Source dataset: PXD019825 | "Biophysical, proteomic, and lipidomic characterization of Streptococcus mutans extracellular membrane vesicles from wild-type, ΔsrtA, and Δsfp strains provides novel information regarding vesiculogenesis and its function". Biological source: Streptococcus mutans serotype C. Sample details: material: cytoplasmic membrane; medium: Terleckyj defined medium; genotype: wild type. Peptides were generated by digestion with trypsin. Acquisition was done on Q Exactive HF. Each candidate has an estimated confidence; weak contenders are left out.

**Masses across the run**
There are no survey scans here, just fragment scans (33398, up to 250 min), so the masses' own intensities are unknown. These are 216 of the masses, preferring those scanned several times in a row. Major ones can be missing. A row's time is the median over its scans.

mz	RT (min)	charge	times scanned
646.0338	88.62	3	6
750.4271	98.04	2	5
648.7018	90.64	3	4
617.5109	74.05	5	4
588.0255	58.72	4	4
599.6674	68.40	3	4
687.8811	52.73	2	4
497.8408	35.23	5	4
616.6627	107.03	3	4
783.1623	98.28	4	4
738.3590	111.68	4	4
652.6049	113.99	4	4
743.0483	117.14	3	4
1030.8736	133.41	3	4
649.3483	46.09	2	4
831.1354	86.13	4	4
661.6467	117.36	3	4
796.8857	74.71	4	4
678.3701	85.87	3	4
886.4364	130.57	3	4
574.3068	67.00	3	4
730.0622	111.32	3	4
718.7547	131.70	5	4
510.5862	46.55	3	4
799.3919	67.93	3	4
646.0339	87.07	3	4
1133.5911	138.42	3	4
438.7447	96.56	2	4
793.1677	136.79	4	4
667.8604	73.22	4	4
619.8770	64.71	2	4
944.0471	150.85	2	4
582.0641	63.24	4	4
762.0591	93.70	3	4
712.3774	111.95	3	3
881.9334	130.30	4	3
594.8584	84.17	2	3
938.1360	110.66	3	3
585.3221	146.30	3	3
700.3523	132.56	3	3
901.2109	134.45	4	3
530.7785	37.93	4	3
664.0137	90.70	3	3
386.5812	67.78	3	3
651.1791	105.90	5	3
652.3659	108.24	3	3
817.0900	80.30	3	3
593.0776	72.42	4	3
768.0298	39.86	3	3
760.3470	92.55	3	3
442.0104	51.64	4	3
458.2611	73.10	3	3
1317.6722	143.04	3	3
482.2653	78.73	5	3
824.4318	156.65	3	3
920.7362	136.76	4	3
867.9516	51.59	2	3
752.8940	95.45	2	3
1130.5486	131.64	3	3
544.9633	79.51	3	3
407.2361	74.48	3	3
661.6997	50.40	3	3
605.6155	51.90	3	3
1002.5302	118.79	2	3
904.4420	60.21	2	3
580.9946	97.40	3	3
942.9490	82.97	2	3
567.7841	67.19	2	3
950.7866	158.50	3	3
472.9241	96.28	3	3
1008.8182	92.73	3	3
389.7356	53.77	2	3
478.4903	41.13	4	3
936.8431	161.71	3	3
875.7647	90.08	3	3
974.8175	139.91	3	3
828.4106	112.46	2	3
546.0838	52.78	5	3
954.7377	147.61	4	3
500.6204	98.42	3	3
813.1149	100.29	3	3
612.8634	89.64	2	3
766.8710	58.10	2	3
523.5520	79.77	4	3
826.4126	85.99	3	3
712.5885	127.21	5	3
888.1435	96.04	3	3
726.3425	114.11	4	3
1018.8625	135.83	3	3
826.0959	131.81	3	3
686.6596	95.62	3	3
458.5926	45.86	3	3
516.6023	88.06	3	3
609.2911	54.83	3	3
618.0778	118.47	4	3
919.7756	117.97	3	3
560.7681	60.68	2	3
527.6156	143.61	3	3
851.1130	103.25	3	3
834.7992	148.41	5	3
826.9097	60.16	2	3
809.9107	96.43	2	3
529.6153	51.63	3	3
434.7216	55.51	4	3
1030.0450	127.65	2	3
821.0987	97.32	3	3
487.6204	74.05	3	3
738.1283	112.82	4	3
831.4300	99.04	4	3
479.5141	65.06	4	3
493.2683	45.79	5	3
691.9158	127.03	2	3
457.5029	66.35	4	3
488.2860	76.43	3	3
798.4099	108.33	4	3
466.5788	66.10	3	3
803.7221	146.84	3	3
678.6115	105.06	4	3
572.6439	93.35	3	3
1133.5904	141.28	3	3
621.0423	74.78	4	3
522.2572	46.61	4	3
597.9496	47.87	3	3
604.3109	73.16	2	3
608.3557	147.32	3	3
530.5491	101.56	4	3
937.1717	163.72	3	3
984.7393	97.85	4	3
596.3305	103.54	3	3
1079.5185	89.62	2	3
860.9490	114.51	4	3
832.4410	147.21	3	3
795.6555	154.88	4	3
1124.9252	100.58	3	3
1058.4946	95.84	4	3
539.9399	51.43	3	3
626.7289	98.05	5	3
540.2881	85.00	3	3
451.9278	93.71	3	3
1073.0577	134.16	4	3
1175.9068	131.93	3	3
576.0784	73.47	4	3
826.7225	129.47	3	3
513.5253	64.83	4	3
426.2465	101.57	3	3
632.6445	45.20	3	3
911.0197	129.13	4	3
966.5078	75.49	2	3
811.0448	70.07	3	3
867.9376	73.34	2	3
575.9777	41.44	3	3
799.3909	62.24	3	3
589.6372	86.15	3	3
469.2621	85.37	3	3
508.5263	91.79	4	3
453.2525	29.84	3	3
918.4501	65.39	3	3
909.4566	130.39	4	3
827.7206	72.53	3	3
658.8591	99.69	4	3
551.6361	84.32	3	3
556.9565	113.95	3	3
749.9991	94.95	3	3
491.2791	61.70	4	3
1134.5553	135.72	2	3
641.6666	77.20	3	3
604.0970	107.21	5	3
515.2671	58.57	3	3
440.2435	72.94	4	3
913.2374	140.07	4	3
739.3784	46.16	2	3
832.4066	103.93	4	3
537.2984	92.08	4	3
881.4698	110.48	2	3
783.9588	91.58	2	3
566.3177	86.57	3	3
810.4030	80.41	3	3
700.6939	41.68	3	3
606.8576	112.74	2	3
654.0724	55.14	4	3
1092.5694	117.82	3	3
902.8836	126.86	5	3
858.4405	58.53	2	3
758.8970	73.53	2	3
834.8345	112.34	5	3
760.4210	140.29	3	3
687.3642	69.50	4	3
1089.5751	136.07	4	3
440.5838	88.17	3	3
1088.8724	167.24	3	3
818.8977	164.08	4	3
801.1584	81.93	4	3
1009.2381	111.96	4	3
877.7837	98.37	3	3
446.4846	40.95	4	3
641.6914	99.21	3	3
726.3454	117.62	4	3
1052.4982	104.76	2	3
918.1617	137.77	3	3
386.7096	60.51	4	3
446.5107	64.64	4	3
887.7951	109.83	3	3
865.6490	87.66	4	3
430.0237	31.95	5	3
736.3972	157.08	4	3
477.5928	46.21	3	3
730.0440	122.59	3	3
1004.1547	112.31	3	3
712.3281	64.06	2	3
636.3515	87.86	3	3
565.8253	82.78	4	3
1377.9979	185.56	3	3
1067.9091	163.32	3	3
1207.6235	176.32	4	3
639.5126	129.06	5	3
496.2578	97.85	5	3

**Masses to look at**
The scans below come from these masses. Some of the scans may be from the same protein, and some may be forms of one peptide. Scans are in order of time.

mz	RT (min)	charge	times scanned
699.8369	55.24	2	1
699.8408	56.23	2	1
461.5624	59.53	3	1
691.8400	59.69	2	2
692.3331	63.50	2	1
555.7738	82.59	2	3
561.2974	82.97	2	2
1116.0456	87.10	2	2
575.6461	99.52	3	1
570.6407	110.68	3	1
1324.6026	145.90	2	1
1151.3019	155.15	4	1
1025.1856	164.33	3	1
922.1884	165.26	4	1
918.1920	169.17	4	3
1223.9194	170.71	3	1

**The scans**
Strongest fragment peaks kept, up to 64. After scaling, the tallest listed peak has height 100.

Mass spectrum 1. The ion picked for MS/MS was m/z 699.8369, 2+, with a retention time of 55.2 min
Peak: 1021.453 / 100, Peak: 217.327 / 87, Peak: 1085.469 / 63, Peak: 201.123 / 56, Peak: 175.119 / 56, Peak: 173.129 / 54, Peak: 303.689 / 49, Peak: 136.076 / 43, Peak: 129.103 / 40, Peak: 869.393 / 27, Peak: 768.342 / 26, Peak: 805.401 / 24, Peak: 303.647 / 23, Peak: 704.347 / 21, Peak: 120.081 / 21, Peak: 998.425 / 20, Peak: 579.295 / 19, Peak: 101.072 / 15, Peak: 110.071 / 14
Leading candidate: ISISETGNQM[Oxidation]FR
ID confidence: 0.99
Source protein: Phosphoenolpyruvate-protein phosphotransferase (ptsI, P45595)
Annotated peaks:
- 101.072: Q immonium
- 120.081: F immonium
- 173.129: a2
- 175.119: y1
- 201.123: b2
- 704.347: y6-CH4SO
- 768.342: y6
- 869.393: y7
- 998.425: y8
- 1085.469: y9

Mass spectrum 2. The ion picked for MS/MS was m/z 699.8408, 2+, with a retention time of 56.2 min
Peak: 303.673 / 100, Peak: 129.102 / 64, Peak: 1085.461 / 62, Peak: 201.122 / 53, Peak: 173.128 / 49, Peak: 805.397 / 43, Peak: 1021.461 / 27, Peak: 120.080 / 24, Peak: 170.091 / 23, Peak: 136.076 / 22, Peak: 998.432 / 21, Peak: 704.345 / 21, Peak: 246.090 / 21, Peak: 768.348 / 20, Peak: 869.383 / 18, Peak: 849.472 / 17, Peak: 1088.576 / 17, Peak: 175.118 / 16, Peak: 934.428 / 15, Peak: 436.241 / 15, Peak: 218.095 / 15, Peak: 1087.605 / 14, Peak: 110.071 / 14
The same precursor as scan 1. Recurring here: scan 1's b2, y1, y6, y7, y8 and y9.
Leading candidate: ISISETGNQM[Oxidation]FR
ID confidence: 0.99
Source protein: Phosphoenolpyruvate-protein phosphotransferase (ptsI, P45595)
Annotated peaks:
- 120.080: F immonium
- 173.128: a2
- 175.118: y1
- 201.122: b2
- 704.345: y6-CH4SO
- 768.348: y6
- 869.383: y7
- 934.428: y8-CH4SO
- 998.432: y8
- 1021.461: y9-CH4SO
- 1085.461: y9

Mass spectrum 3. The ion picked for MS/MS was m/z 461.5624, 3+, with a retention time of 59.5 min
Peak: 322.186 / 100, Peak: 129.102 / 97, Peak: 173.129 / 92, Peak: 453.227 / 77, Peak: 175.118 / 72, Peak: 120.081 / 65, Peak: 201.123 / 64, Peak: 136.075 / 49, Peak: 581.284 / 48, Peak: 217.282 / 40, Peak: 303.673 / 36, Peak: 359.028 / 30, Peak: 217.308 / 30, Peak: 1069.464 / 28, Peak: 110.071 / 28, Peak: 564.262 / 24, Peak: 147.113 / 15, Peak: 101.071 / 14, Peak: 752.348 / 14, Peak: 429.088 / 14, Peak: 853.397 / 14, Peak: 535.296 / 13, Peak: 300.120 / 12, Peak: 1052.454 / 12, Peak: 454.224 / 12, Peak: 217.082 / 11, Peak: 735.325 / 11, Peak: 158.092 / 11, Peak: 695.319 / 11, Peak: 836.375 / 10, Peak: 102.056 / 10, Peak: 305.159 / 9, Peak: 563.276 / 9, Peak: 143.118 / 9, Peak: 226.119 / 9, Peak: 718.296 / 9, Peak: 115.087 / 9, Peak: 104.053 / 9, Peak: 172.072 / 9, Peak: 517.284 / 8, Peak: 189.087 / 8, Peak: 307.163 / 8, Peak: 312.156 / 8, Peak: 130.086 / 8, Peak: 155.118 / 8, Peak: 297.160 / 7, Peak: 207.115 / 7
Against scan 1, this peptide measures about 15.99 Da lighter. Shared peaks include that scan's b2 and y1. Moved by the same mass: scan 1's y6 to 752.348, y7 to 853.397, y9 to 1069.464.
Leading candidate: ISISETGNQMFR
ID confidence: 0.99
Source protein: Phosphoenolpyruvate-protein phosphotransferase (ptsI, P45595)
Annotated peaks:
- 101.071: Q immonium
- 102.056: E immonium
- 104.053: M immonium
- 120.081: F immonium
- 158.092: y1-NH3
- 172.072: internal GN
- 173.129: a2
- 175.118: y1
- 189.087: internal SE-CO
- 201.123: b2
- 217.082: internal SE
- 305.159: y2-NH3
- 322.186: y2
- 453.227: y3
- 563.276: y4-H2O
- 564.262: y4-NH3
- 581.284: y4
- 735.325: y6-NH3
- 752.348: y6
- 836.375: y7-NH3
- 853.397: y7
- 1069.464: y9

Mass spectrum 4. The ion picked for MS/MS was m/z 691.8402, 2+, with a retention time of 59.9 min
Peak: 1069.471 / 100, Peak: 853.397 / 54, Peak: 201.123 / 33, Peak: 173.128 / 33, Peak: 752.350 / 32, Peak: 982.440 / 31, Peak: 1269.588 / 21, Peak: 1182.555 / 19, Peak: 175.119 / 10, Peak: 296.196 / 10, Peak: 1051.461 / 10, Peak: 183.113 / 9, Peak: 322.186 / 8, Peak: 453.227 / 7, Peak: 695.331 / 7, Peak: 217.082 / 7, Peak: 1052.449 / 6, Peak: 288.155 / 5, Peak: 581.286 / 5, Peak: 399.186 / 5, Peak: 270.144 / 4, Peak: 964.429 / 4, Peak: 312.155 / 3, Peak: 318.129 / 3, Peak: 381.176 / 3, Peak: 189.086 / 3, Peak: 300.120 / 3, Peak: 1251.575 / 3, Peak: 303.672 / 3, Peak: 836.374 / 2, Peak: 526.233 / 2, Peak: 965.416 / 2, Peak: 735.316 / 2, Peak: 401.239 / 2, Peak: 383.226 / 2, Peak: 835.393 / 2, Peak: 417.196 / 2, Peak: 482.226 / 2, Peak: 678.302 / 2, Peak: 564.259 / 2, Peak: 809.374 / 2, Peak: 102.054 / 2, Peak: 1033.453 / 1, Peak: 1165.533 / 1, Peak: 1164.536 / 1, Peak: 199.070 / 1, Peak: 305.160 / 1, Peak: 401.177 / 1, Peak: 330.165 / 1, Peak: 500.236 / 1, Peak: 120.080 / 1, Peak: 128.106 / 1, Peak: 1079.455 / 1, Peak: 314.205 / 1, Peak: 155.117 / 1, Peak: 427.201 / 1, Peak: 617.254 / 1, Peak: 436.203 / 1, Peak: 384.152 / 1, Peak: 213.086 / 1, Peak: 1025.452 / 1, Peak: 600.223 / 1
Same neutral mass as scan 3, at another charge and at about the same time. The peaks in common include that scan's b2, y1, y2, y3, y4, y6, y7 and y9.
Leading candidate: ISISETGNQMFR
ID confidence: 0.99
Source protein: Phosphoenolpyruvate-protein phosphotransferase (ptsI, P45595)
Annotated peaks:
- 102.054: E immonium
- 120.080: F immonium
- 173.128: a2
- 175.119: y1
- 183.113: b2-H2O
- 189.086: internal SE-CO
- 199.070: internal SE-H2O
- 201.123: b2
- 217.082: internal SE
- 270.144: internal SIS-H2O
- 288.155: internal SIS
- 296.196: b3-H2O
- 300.120: internal SET-H2O
- 305.160: y2-NH3
- 312.155: internal ISE-H2O
- 314.205: b3
- 318.129: internal SET
- 322.186: y2
- 330.165: internal ISE
- 383.226: b4-H2O
- 401.177: internal TGNQ
- 401.239: b4
- 417.196: internal SISE
- 427.201: y7++
- 436.203: y3-NH3
- 453.227: y3
- 526.233: y9-H2O++
- 564.259: y4-NH3
- 581.286: y4
- 678.302: y5-NH3
- 695.331: y5
- 735.316: y6-NH3
- 752.350: y6
- 835.393: y7-H2O
- 836.374: y7-NH3
- 853.397: y7
- 964.429: y8-H2O
- 965.416: y8-NH3
- 982.440: y8
- 1051.461: y9-H2O
- 1052.449: y9-NH3
- 1069.471: y9
- 1164.536: y10-H2O
- 1165.533: y10-NH3
- 1182.555: y10
- 1251.575: y11-H2O
- 1269.588: y11

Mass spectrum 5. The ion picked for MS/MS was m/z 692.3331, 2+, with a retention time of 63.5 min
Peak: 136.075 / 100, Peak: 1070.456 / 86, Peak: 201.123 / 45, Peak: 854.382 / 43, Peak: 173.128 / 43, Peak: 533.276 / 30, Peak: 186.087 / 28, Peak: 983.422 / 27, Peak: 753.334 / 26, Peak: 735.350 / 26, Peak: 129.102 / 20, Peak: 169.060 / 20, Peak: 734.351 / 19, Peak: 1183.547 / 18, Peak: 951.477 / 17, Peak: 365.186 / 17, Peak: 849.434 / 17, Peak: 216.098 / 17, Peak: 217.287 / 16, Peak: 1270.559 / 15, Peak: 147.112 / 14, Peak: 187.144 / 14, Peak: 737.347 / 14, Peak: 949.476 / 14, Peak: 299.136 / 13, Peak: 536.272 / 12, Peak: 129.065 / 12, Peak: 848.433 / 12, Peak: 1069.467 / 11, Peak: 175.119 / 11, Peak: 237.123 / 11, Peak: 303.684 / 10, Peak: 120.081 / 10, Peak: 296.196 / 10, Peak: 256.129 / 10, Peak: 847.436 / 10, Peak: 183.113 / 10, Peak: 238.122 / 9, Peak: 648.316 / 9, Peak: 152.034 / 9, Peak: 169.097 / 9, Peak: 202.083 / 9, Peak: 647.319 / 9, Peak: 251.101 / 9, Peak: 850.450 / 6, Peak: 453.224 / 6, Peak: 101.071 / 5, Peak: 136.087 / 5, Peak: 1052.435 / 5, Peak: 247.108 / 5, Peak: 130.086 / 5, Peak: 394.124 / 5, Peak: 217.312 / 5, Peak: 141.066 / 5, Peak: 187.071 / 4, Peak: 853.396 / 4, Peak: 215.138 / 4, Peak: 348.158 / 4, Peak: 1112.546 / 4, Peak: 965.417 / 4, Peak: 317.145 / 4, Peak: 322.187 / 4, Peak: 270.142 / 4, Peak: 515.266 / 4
Compared with scan 4, this peptide measures about 0.99 Da heavier. Shared peaks include that scan's b2, y1, y2 and y3. Shifted by that mass: that scan's y6 to 753.334, y7 to 854.382, y8 to 983.422, y9 to 1070.456, y10 to 1183.547.
Leading candidate: ISISETGN[Deamidated]QMFR
ID confidence: 0.50
Alternatives: ISISETGNQ[Deamidated]MFR, probability 0.45
Same sequence; the site is what is uncertain.
Source protein: Phosphoenolpyruvate-protein phosphotransferase (ptsI, P45595)
Annotated peaks for the leading candidate:
- 101.071: Q immonium
- 120.081: F immonium
- 173.128: a2
- 175.119: y1
- 183.113: b2-H2O
- 201.123: b2
- 296.196: b3-H2O
- 322.187: y2
- 453.224: y3
- 753.334: y6
- 854.382: y7
- 965.417: y8-H2O
- 983.422: y8
- 1070.456: y9
- 1183.547: y10

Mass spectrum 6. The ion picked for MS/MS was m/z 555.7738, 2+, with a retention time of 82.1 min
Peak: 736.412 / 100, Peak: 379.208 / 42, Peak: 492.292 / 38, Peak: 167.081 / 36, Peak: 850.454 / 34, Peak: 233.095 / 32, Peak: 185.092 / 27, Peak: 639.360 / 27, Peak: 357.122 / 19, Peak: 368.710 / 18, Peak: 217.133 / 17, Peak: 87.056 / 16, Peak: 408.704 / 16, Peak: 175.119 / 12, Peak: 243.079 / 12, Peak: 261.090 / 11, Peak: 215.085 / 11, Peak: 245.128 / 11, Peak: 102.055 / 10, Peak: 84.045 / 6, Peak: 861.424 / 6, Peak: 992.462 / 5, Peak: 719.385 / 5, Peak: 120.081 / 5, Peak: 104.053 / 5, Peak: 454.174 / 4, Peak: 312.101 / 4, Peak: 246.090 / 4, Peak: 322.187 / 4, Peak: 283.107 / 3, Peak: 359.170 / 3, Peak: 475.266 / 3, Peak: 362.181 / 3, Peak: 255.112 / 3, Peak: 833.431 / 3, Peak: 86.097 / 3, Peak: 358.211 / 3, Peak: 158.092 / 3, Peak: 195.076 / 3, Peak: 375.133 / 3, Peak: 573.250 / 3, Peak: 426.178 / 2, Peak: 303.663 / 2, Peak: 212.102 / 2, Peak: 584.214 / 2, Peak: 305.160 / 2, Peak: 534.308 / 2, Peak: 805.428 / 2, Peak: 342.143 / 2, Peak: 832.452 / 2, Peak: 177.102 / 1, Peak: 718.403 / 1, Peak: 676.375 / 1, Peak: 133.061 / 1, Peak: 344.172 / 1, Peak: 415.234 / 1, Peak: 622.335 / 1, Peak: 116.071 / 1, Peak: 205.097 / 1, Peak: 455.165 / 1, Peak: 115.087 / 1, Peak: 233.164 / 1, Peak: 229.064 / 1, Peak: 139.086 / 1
Leading candidate: EMNPFLGFR
ID confidence: 0.99
Source protein: Phosphoenolpyruvate-protein phosphotransferase (ptsI, P45595)
Annotated peaks:
- 84.045: E-H2O immonium
- 86.097: L/I immonium
- 87.056: N immonium
- 102.055: a1
- 104.053: M immonium
- 120.081: F immonium
- 158.092: y1-NH3
- 175.119: y1
- 177.102: internal GF-CO
- 205.097: internal GF
- 212.102: internal NP
- 217.133: internal PF-CO
- 233.095: a2
- 243.079: b2-H2O
- 245.128: internal PF
- 246.090: internal MN
- 261.090: b2
- 305.160: y2-NH3
- 322.187: y2
- 357.122: b3-H2O
- 358.211: internal PFL
- 359.170: internal NPF
- 362.181: y3-NH3
- 368.710: y6++
- 375.133: b3
- 379.208: y3
- 415.234: internal PFLG
- 454.174: b4-H2O
- 475.266: y4-NH3
- 492.292: y4
- 622.335: y5-NH3
- 639.360: y5
- 719.385: y6-NH3
- 736.412: y6
- 833.431: y7-NH3
- 850.454: y7

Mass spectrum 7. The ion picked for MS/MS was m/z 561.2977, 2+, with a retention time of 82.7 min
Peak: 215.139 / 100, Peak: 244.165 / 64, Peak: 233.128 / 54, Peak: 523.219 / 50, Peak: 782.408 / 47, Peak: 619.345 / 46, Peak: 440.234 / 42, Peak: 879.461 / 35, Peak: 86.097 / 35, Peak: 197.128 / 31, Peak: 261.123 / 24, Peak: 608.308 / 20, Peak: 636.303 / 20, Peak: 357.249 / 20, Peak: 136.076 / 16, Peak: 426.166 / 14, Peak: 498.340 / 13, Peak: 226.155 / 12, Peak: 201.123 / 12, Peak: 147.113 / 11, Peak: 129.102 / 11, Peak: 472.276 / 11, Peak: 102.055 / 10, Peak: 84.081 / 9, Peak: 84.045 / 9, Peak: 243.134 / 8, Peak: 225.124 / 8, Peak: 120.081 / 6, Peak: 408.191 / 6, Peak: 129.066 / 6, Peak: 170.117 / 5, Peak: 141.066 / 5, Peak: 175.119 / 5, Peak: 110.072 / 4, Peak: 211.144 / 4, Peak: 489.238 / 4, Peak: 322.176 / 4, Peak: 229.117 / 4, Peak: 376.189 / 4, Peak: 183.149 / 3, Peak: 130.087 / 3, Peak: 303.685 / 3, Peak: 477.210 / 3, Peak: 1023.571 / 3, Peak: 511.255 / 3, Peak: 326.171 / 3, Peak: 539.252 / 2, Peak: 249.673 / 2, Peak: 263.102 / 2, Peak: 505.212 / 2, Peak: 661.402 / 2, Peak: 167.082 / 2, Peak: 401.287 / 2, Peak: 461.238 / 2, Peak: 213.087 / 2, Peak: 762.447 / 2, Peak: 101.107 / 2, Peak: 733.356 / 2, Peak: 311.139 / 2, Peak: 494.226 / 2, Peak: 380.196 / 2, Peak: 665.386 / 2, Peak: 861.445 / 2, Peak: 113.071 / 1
Leading candidate: ELPYFDLPK
ID confidence: 0.99
Source protein: Phosphoenolpyruvate-protein phosphotransferase (ptsI, P45595)
Annotated peaks:
- 84.045: E-H2O immonium
- 84.081: K-NH3 immonium
- 86.097: L/I immonium
- 101.107: K immonium
- 102.055: a1
- 120.081: F immonium
- 129.102: y1-H2O
- 130.087: y1-NH3
- 136.076: Y immonium
- 147.113: y1
- 183.149: internal LP-CO
- 201.123: internal DL-CO
- 211.144: internal LP
- 215.139: a2
- 225.124: b2-H2O
- 226.155: y2-H2O
- 229.117: internal DL
- 233.128: internal PY-CO
- 243.134: b2
- 244.165: y2
- 261.123: internal PY
- 263.102: internal FD
- 311.139: internal YF
- 322.176: b3-H2O
- 326.171: internal DLP
- 357.249: y3
- 376.189: internal FDL
- 408.191: internal PYF
- 426.166: internal YFD
- 440.234: y7++
- 472.276: y4
- 523.219: internal PYFD
- 539.252: internal YFDL
- 619.345: y5
- 636.303: internal PYFDL
- 733.356: internal PYFDLP
- 782.408: y6
- 861.445: y7-H2O
- 879.461: y7

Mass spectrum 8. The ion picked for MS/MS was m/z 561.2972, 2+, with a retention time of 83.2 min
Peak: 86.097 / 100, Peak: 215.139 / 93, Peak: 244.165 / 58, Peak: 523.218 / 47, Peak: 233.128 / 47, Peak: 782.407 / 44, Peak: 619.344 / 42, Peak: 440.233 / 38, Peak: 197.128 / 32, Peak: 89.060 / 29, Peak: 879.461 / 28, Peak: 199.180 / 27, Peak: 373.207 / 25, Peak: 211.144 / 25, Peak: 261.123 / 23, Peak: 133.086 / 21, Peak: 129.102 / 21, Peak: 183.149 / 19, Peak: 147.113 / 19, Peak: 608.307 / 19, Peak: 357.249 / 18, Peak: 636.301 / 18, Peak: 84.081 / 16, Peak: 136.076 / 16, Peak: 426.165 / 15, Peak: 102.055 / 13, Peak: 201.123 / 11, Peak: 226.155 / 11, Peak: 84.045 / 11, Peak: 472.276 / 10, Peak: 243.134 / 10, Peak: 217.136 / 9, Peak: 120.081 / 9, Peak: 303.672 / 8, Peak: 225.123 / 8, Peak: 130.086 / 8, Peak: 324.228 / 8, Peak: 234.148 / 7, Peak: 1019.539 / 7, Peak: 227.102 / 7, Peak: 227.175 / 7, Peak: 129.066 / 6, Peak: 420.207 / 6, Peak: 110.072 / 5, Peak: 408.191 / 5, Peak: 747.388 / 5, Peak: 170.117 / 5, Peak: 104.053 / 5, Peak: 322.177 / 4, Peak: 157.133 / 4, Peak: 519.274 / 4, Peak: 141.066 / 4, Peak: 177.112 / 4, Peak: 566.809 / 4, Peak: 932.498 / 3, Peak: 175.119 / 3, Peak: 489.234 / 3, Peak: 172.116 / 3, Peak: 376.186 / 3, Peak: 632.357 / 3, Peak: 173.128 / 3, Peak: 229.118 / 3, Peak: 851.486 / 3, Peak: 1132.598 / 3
The same precursor as scan 7. Shared peaks include that scan's y1, y2, y3, y4, y5, y6, y7 and y7++.
Leading candidate: ELPYFDLPK
ID confidence: 0.99
Source protein: Phosphoenolpyruvate-protein phosphotransferase (ptsI, P45595)
Annotated peaks:
- 84.045: E-H2O immonium
- 84.081: K-NH3 immonium
- 86.097: L/I immonium
- 102.055: a1
- 120.081: F immonium
- 129.102: y1-H2O
- 130.086: y1-NH3
- 136.076: Y immonium
- 147.113: y1
- 183.149: internal LP-CO
- 201.123: internal DL-CO
- 211.144: internal LP
- 215.139: a2
- 225.123: b2-H2O
- 226.155: y2-H2O
- 229.118: internal DL
- 233.128: internal PY-CO
- 243.134: b2
- 244.165: y2
- 261.123: internal PY
- 322.177: b3-H2O
- 357.249: y3
- 376.186: internal FDL
- 408.191: internal PYF
- 426.165: internal YFD
- 440.233: y7++
- 472.276: y4
- 523.218: internal PYFD
- 619.344: y5
- 636.301: internal PYFDL
- 782.407: y6
- 879.461: y7
Likely co-fragmented peptide: LIPLILSGKDLVGESK [z=3] - b2 227.175, b3 324.228, y4 420.207, y5 519.274, y6 632.357, y7 747.388, y9 932.498, y10 1019.539

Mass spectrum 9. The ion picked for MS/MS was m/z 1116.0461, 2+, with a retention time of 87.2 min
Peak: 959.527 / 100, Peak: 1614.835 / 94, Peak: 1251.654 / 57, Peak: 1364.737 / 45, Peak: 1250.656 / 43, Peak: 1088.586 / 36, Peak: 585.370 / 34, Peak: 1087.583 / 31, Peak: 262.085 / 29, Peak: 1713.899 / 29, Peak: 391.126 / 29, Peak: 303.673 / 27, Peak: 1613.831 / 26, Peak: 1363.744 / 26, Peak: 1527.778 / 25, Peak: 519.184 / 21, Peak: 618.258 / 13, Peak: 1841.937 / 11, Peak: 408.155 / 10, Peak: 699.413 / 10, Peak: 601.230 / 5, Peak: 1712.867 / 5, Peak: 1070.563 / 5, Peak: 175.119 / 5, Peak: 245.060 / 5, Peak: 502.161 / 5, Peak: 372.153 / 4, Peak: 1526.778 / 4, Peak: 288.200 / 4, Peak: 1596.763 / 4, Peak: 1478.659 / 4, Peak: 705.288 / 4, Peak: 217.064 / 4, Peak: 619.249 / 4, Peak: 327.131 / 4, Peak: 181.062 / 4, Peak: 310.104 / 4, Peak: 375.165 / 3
Leading candidate: M[Oxidation]NEQVSYLYQPYNPSILR
ID confidence: 0.99
Source protein: Phosphoenolpyruvate-protein phosphotransferase (ptsI, P45595)
Annotated peaks:
- 175.119: y1
- 245.060: b2-NH3
- 262.085: b2
- 288.200: y2
- 327.131: b3-CH4SO
- 372.153: internal NEQ
- 375.165: internal PYN
- 391.126: b3
- 502.161: b4-NH3
- 519.184: b4
- 585.370: y5
- 601.230: b5-NH3
- 618.258: b5
- 699.413: y6
- 705.288: b6
- 959.527: y8
- 1070.563: y9-NH3
- 1087.583: y9
- 1088.586: y9 isotope
- 1250.656: y10
- 1251.654: y10 isotope
- 1363.744: y11
- 1526.778: y12
- 1613.831: y13
- 1712.867: y14

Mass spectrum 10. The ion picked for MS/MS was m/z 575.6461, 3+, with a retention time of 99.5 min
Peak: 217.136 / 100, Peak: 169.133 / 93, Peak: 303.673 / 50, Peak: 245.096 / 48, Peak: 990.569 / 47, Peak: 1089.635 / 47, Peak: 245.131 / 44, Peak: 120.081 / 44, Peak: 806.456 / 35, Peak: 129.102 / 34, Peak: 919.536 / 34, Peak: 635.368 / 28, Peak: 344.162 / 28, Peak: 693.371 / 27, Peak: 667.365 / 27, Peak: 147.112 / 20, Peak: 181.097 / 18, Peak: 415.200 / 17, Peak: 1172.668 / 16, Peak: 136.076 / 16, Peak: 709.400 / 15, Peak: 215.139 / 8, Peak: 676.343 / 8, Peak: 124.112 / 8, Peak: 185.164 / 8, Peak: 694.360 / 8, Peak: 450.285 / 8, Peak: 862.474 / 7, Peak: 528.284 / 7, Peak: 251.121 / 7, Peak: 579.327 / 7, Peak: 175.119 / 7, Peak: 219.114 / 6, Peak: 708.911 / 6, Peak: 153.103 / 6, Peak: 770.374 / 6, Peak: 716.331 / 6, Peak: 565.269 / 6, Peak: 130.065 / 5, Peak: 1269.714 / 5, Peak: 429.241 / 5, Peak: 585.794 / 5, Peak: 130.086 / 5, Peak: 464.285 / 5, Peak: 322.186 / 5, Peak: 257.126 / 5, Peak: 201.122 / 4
Leading candidate: IMFPM[Oxidation]VALLNEFRK
ID confidence: 0.99
Source protein: Phosphoenolpyruvate-protein phosphotransferase (ptsI, P45595)
Annotated peaks:
- 120.081: F immonium
- 129.102: y1-H2O
- 130.086: y1-NH3
- 147.112: y1
- 217.136: a2
- 245.096: internal PM[Oxidation]
- 245.131: b2
- 344.162: internal PM[Oxidation]V
- 415.200: internal PM[Oxidation]VA
- 450.285: y3
- 528.284: internal PM[Oxidation]VAL
- 579.327: y4
- 635.368: y11-CH4SO++
- 667.365: y11++
- 676.343: y5-NH3
- 693.371: y5
- 806.456: y6
- 919.536: y7
- 990.569: y8
- 1089.635: y9

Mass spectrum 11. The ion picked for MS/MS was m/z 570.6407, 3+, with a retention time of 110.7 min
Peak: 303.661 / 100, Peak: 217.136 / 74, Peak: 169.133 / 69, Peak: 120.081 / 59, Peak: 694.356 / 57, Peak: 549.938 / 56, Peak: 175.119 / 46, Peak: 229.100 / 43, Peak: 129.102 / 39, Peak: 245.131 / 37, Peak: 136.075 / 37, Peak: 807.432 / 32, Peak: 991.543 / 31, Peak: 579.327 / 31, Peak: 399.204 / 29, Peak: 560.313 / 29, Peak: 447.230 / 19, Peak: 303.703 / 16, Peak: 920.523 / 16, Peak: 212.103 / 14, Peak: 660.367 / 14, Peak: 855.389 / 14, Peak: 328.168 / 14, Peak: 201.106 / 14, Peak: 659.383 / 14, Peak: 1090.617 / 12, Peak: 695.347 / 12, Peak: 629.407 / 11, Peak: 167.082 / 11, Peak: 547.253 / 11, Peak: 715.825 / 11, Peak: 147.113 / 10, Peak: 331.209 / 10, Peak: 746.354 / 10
Against scan 10, the neutral mass is about 15.02 Da lighter. The peaks in common include that scan's b2, y1 and y4.
Leading candidate: IMFPMVALLN[Deamidated]EFRK
ID confidence: 0.98
Source protein: Phosphoenolpyruvate-protein phosphotransferase (ptsI, P45595)
Annotated peaks:
- 120.081: F immonium
- 129.102: y1-H2O
- 147.113: y1
- 217.136: a2
- 245.131: b2
- 328.168: internal PMV
- 399.204: internal PMVA
- 579.327: y4
- 694.356: y5
- 807.432: y6
- 920.523: y7
- 991.543: y8
- 1090.617: y9

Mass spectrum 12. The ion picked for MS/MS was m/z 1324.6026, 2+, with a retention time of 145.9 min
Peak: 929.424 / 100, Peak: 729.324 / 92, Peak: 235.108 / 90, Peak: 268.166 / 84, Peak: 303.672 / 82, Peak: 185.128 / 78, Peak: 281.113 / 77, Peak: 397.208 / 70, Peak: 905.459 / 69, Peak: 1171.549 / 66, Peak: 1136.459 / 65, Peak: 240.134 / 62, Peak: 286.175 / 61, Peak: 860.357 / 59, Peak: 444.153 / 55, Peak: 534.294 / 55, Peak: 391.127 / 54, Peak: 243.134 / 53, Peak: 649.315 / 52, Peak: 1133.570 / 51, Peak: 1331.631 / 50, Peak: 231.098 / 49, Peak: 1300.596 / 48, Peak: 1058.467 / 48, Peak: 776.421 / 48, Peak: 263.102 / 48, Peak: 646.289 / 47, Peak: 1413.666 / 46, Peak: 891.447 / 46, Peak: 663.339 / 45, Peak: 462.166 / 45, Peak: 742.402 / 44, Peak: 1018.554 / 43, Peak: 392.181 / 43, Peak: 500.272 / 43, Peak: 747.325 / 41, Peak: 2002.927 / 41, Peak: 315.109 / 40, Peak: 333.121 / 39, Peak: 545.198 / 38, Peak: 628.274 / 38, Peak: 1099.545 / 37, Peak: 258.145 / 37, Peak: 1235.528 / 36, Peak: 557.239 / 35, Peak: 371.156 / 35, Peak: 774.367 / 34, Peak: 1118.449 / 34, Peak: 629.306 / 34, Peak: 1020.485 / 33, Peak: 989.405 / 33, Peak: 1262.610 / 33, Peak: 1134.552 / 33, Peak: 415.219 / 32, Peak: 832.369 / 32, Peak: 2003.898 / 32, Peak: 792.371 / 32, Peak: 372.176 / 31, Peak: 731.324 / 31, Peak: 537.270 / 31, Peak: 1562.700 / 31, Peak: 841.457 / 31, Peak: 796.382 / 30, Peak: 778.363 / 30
Leading candidate: ALTEC[Carbamidomethyl]ATMEEVLELEKEYIDFD
ID confidence: 0.99
Source protein: Phosphoenolpyruvate-protein phosphotransferase (ptsI, P45595)
Annotated peaks:
- 185.128: b2
- 231.098: internal TE
- 240.134: internal EK-H2O
- 243.134: internal LE
- 258.145: internal EK
- 263.102: y2-H2O
- 268.166: b3-H2O
- 281.113: y2
- 286.175: b3
- 315.109: internal C[Carbamidomethyl]AT-H2O
- 333.121: internal C[Carbamidomethyl]AT
- 372.176: internal ELE
- 391.127: internal TEC[Carbamidomethyl]
- 392.181: internal YID
- 397.208: b4-H2O
- 415.219: b4
- 462.166: internal TEC[Carbamidomethyl]A
- 500.272: internal ELEK
- 534.294: internal KEYI
- 557.239: b5-H2O
- 628.274: b6-H2O
- 646.289: b6
- 729.324: b7-H2O
- 747.325: b7
- 860.357: b8-H2O
- 929.424: y7
- 989.405: b9-H2O
- 1058.467: y8
- 1118.449: b10-H2O
- 1136.459: b10
- 1171.549: y9
- 1235.528: b11
- 1300.596: y10
- 1413.666: y11
- 2002.927: y16

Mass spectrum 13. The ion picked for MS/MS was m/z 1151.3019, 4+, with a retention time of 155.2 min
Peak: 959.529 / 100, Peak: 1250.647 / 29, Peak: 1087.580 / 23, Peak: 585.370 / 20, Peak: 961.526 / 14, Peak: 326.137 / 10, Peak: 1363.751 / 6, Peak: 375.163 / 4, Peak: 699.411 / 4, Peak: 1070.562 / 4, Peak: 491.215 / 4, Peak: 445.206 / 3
Against scan 9, the neutral mass is about 2371.10 Da heavier. Shared peaks include that scan's y5, y6, y8, y9, y10 and y11.
Leading candidate: EVDFFSIGTNDLIQYTMAADRMNEQVSYLYQPYNPSILR
ID confidence: 0.60
Source protein: Phosphoenolpyruvate-protein phosphotransferase (ptsI, P45595), if the peptide is right
Annotated peaks:
- 326.137: b3-H2O
- 375.163: internal PYN
- 491.215: b4
- 585.370: y5
- 699.411: y6
- 959.529: y8
- 1070.562: y9-NH3
- 1087.580: y9
- 1250.647: y10
- 1363.751: y11

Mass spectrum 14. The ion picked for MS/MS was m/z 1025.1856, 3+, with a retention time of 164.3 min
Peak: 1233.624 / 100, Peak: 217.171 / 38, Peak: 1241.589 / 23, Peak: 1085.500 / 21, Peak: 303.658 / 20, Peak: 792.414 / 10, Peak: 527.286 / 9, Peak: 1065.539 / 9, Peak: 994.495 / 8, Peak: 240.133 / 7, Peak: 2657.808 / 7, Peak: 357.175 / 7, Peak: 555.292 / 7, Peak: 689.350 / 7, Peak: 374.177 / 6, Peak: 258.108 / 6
Leading candidate: AEGVAVSDDIQVGIMIEIPAAAMLADQFAK
ID confidence: 0.90
Source protein: Phosphoenolpyruvate-protein phosphotransferase (ptsI, P45595)
Annotated peaks:
- 240.133: internal PAA
- 258.108: b3
- 357.175: b4
- 527.286: b6
- 555.292: internal PAAAML
- 792.414: y7
- 994.495: y9
- 1065.539: y10
- 1085.500: b11
- 1233.624: y12
- 1241.589: b13

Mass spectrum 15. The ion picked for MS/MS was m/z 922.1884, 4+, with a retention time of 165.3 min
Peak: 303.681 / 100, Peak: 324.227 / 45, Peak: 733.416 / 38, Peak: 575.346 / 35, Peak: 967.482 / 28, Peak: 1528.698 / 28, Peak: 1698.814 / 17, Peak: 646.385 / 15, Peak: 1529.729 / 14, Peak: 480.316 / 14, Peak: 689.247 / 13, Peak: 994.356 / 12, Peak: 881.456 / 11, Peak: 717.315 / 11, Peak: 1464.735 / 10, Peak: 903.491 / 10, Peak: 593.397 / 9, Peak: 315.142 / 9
Leading candidate: WAGMC[Carbamidomethyl]GEMAGDQTAVPLLVGIGLDEFSM[Oxidation]SATSVLR
ID confidence: 0.60
Source protein: Phosphoenolpyruvate-protein phosphotransferase (ptsI, P45595), if the peptide is right
Annotated peaks:
- 315.142: b3
- 324.227: internal PLL
- 480.316: internal PLLVG
- 575.346: y5
- 593.397: internal PLLVGI
- 646.385: y6
- 733.416: y7
- 967.482: y9
- 994.356: b9
- 1698.814: y16

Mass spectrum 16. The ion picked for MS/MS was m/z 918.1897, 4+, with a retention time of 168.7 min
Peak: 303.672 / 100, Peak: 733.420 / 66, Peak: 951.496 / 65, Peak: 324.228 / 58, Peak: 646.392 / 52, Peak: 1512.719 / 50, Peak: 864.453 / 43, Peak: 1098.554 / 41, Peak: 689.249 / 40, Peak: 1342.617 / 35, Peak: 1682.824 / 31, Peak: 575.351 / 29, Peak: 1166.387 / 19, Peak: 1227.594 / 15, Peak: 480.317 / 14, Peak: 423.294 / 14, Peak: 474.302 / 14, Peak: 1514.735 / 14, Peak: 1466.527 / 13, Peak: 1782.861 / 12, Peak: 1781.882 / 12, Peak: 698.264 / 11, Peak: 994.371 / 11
Leading candidate: WAGMC[Carbamidomethyl]GEMAGDQTAVPLLVGIGLDEFSMSATSVLR
ID confidence: 0.90
Source protein: Phosphoenolpyruvate-protein phosphotransferase (ptsI, P45595)
Annotated peaks:
- 324.228: internal PLL
- 423.294: internal VPLL
- 474.302: y4
- 480.317: internal PLLVG
- 575.351: y5
- 646.392: y6
- 733.420: y7
- 864.453: y8
- 951.496: y9
- 994.371: b9
- 1098.554: y10
- 1166.387: b11
- 1227.594: y11
- 1342.617: y12
- 1466.527: b14
- 1512.719: y14
- 1682.824: y16
- 1781.882: y17

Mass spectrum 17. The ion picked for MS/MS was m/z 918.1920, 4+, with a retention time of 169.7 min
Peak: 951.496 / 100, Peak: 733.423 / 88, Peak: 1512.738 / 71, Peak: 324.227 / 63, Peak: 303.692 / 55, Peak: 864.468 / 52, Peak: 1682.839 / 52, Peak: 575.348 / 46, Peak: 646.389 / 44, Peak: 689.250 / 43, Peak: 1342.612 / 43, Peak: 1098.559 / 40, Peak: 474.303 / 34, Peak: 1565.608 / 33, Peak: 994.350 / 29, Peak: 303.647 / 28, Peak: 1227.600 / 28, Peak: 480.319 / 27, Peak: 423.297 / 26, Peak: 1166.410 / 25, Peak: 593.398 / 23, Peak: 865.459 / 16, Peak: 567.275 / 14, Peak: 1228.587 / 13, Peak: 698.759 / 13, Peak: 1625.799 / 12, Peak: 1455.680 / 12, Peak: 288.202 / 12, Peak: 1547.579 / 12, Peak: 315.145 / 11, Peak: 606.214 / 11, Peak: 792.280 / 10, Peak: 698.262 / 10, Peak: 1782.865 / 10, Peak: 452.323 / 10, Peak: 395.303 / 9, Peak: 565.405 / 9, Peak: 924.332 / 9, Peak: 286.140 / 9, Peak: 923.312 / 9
The same precursor as scan 16. Shared peaks include scan 16's y7, y8, y9, y10, y11, y12, y14 and y16.
Leading candidate: WAGMC[Carbamidomethyl]GEMAGDQTAVPLLVGIGLDEFSMSATSVLR
ID confidence: 0.99
Source protein: Phosphoenolpyruvate-protein phosphotransferase (ptsI, P45595)
Annotated peaks:
- 286.140: internal GLD
- 288.202: y2
- 315.145: b3
- 324.227: internal PLL
- 423.297: internal VPLL
- 474.303: y4
- 480.319: internal PLLVG
- 575.348: y5
- 593.398: internal PLLVGI
- 606.214: b5
- 646.389: y6
- 733.423: y7
- 792.280: b7
- 864.468: y8
- 923.312: b8
- 951.496: y9
- 994.350: b9
- 1098.559: y10
- 1166.410: b11
- 1227.600: y11
- 1342.612: y12
- 1512.738: y14
- 1547.579: b15-H2O
- 1565.608: b15
- 1625.799: y15
- 1682.839: y16

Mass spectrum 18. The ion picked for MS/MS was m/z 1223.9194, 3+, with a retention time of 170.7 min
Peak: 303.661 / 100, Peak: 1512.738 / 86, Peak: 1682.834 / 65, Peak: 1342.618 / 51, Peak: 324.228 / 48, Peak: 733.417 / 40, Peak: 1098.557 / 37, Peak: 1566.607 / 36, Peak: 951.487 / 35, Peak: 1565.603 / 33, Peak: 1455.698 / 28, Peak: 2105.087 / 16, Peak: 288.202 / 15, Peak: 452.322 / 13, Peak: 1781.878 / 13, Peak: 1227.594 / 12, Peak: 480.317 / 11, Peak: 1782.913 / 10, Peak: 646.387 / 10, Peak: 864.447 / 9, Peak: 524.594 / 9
The same neutral mass as scan 17, at another charge. Shared peaks include that scan's y6, y7, y9, y10, y11, y12, y14 and y16.
Leading candidate: WAGMC[Carbamidomethyl]GEMAGDQTAVPLLVGIGLDEFSMSATSVLR
ID confidence: 0.90
Source protein: Phosphoenolpyruvate-protein phosphotransferase (ptsI, P45595)
Annotated peaks:
- 288.202: y2
- 324.228: internal PLL
- 480.317: internal PLLVG
- 646.387: y6
- 733.417: y7
- 864.447: y8
- 951.487: y9
- 1098.557: y10
- 1227.594: y11
- 1342.618: y12
- 1455.698: y13
- 1512.738: y14
- 1565.603: b15
- 1566.607: b15 isotope
- 1682.834: y16
- 1781.878: y17
- 2105.087: y20

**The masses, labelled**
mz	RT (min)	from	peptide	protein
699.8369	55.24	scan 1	ISISETGNQM[Oxidation]FR	ptsI
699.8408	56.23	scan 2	ISISETGNQM[Oxidation]FR	ptsI
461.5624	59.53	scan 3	ISISETGNQMFR	ptsI
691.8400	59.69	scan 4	ISISETGNQMFR	ptsI
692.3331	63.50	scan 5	ISISETGN[Deamidated]QMFR (site uncertain)	ptsI
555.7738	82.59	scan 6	EMNPFLGFR	ptsI
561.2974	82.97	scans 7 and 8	ELPYFDLPK	ptsI
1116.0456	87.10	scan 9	M[Oxidation]NEQVSYLYQPYNPSILR	ptsI
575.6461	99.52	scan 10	IMFPM[Oxidation]VALLNEFRK	ptsI
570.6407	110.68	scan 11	IMFPMVALLN[Deamidated]EFRK	ptsI
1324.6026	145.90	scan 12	ALTEC[Carbamidomethyl]ATMEEVLELEKEYIDFD	ptsI
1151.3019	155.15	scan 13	EVDFFSIGTNDLIQYTMAADRMNEQVSYLYQPYNPSILR (uncertain)	ptsI, if the peptide is right
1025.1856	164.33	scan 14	AEGVAVSDDIQVGIMIEIPAAAMLADQFAK	ptsI
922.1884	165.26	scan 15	WAGMC[Carbamidomethyl]GEMAGDQTAVPLLVGIGLDEFSM[Oxidation]SATSVLR (uncertain)	ptsI, if the peptide is right
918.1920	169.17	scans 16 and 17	WAGMC[Carbamidomethyl]GEMAGDQTAVPLLVGIGLDEFSMSATSVLR	ptsI
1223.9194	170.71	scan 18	WAGMC[Carbamidomethyl]GEMAGDQTAVPLLVGIGLDEFSMSATSVLR	ptsI

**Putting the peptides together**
- Scans 1, 2, 3, 4, 5, 6, 7, 8, 9, 10, 11, 12, 14, 16, 17 and 18: 8 peptides of Phosphoenolpyruvate-protein phosphotransferase (ptsI, P45595). These scans cover residues 343-360, 364-375, 392-405, 419-448, 470-487, 502-536 and 556-577 of its 577 residues. Scans 13 and 15 may belong here too.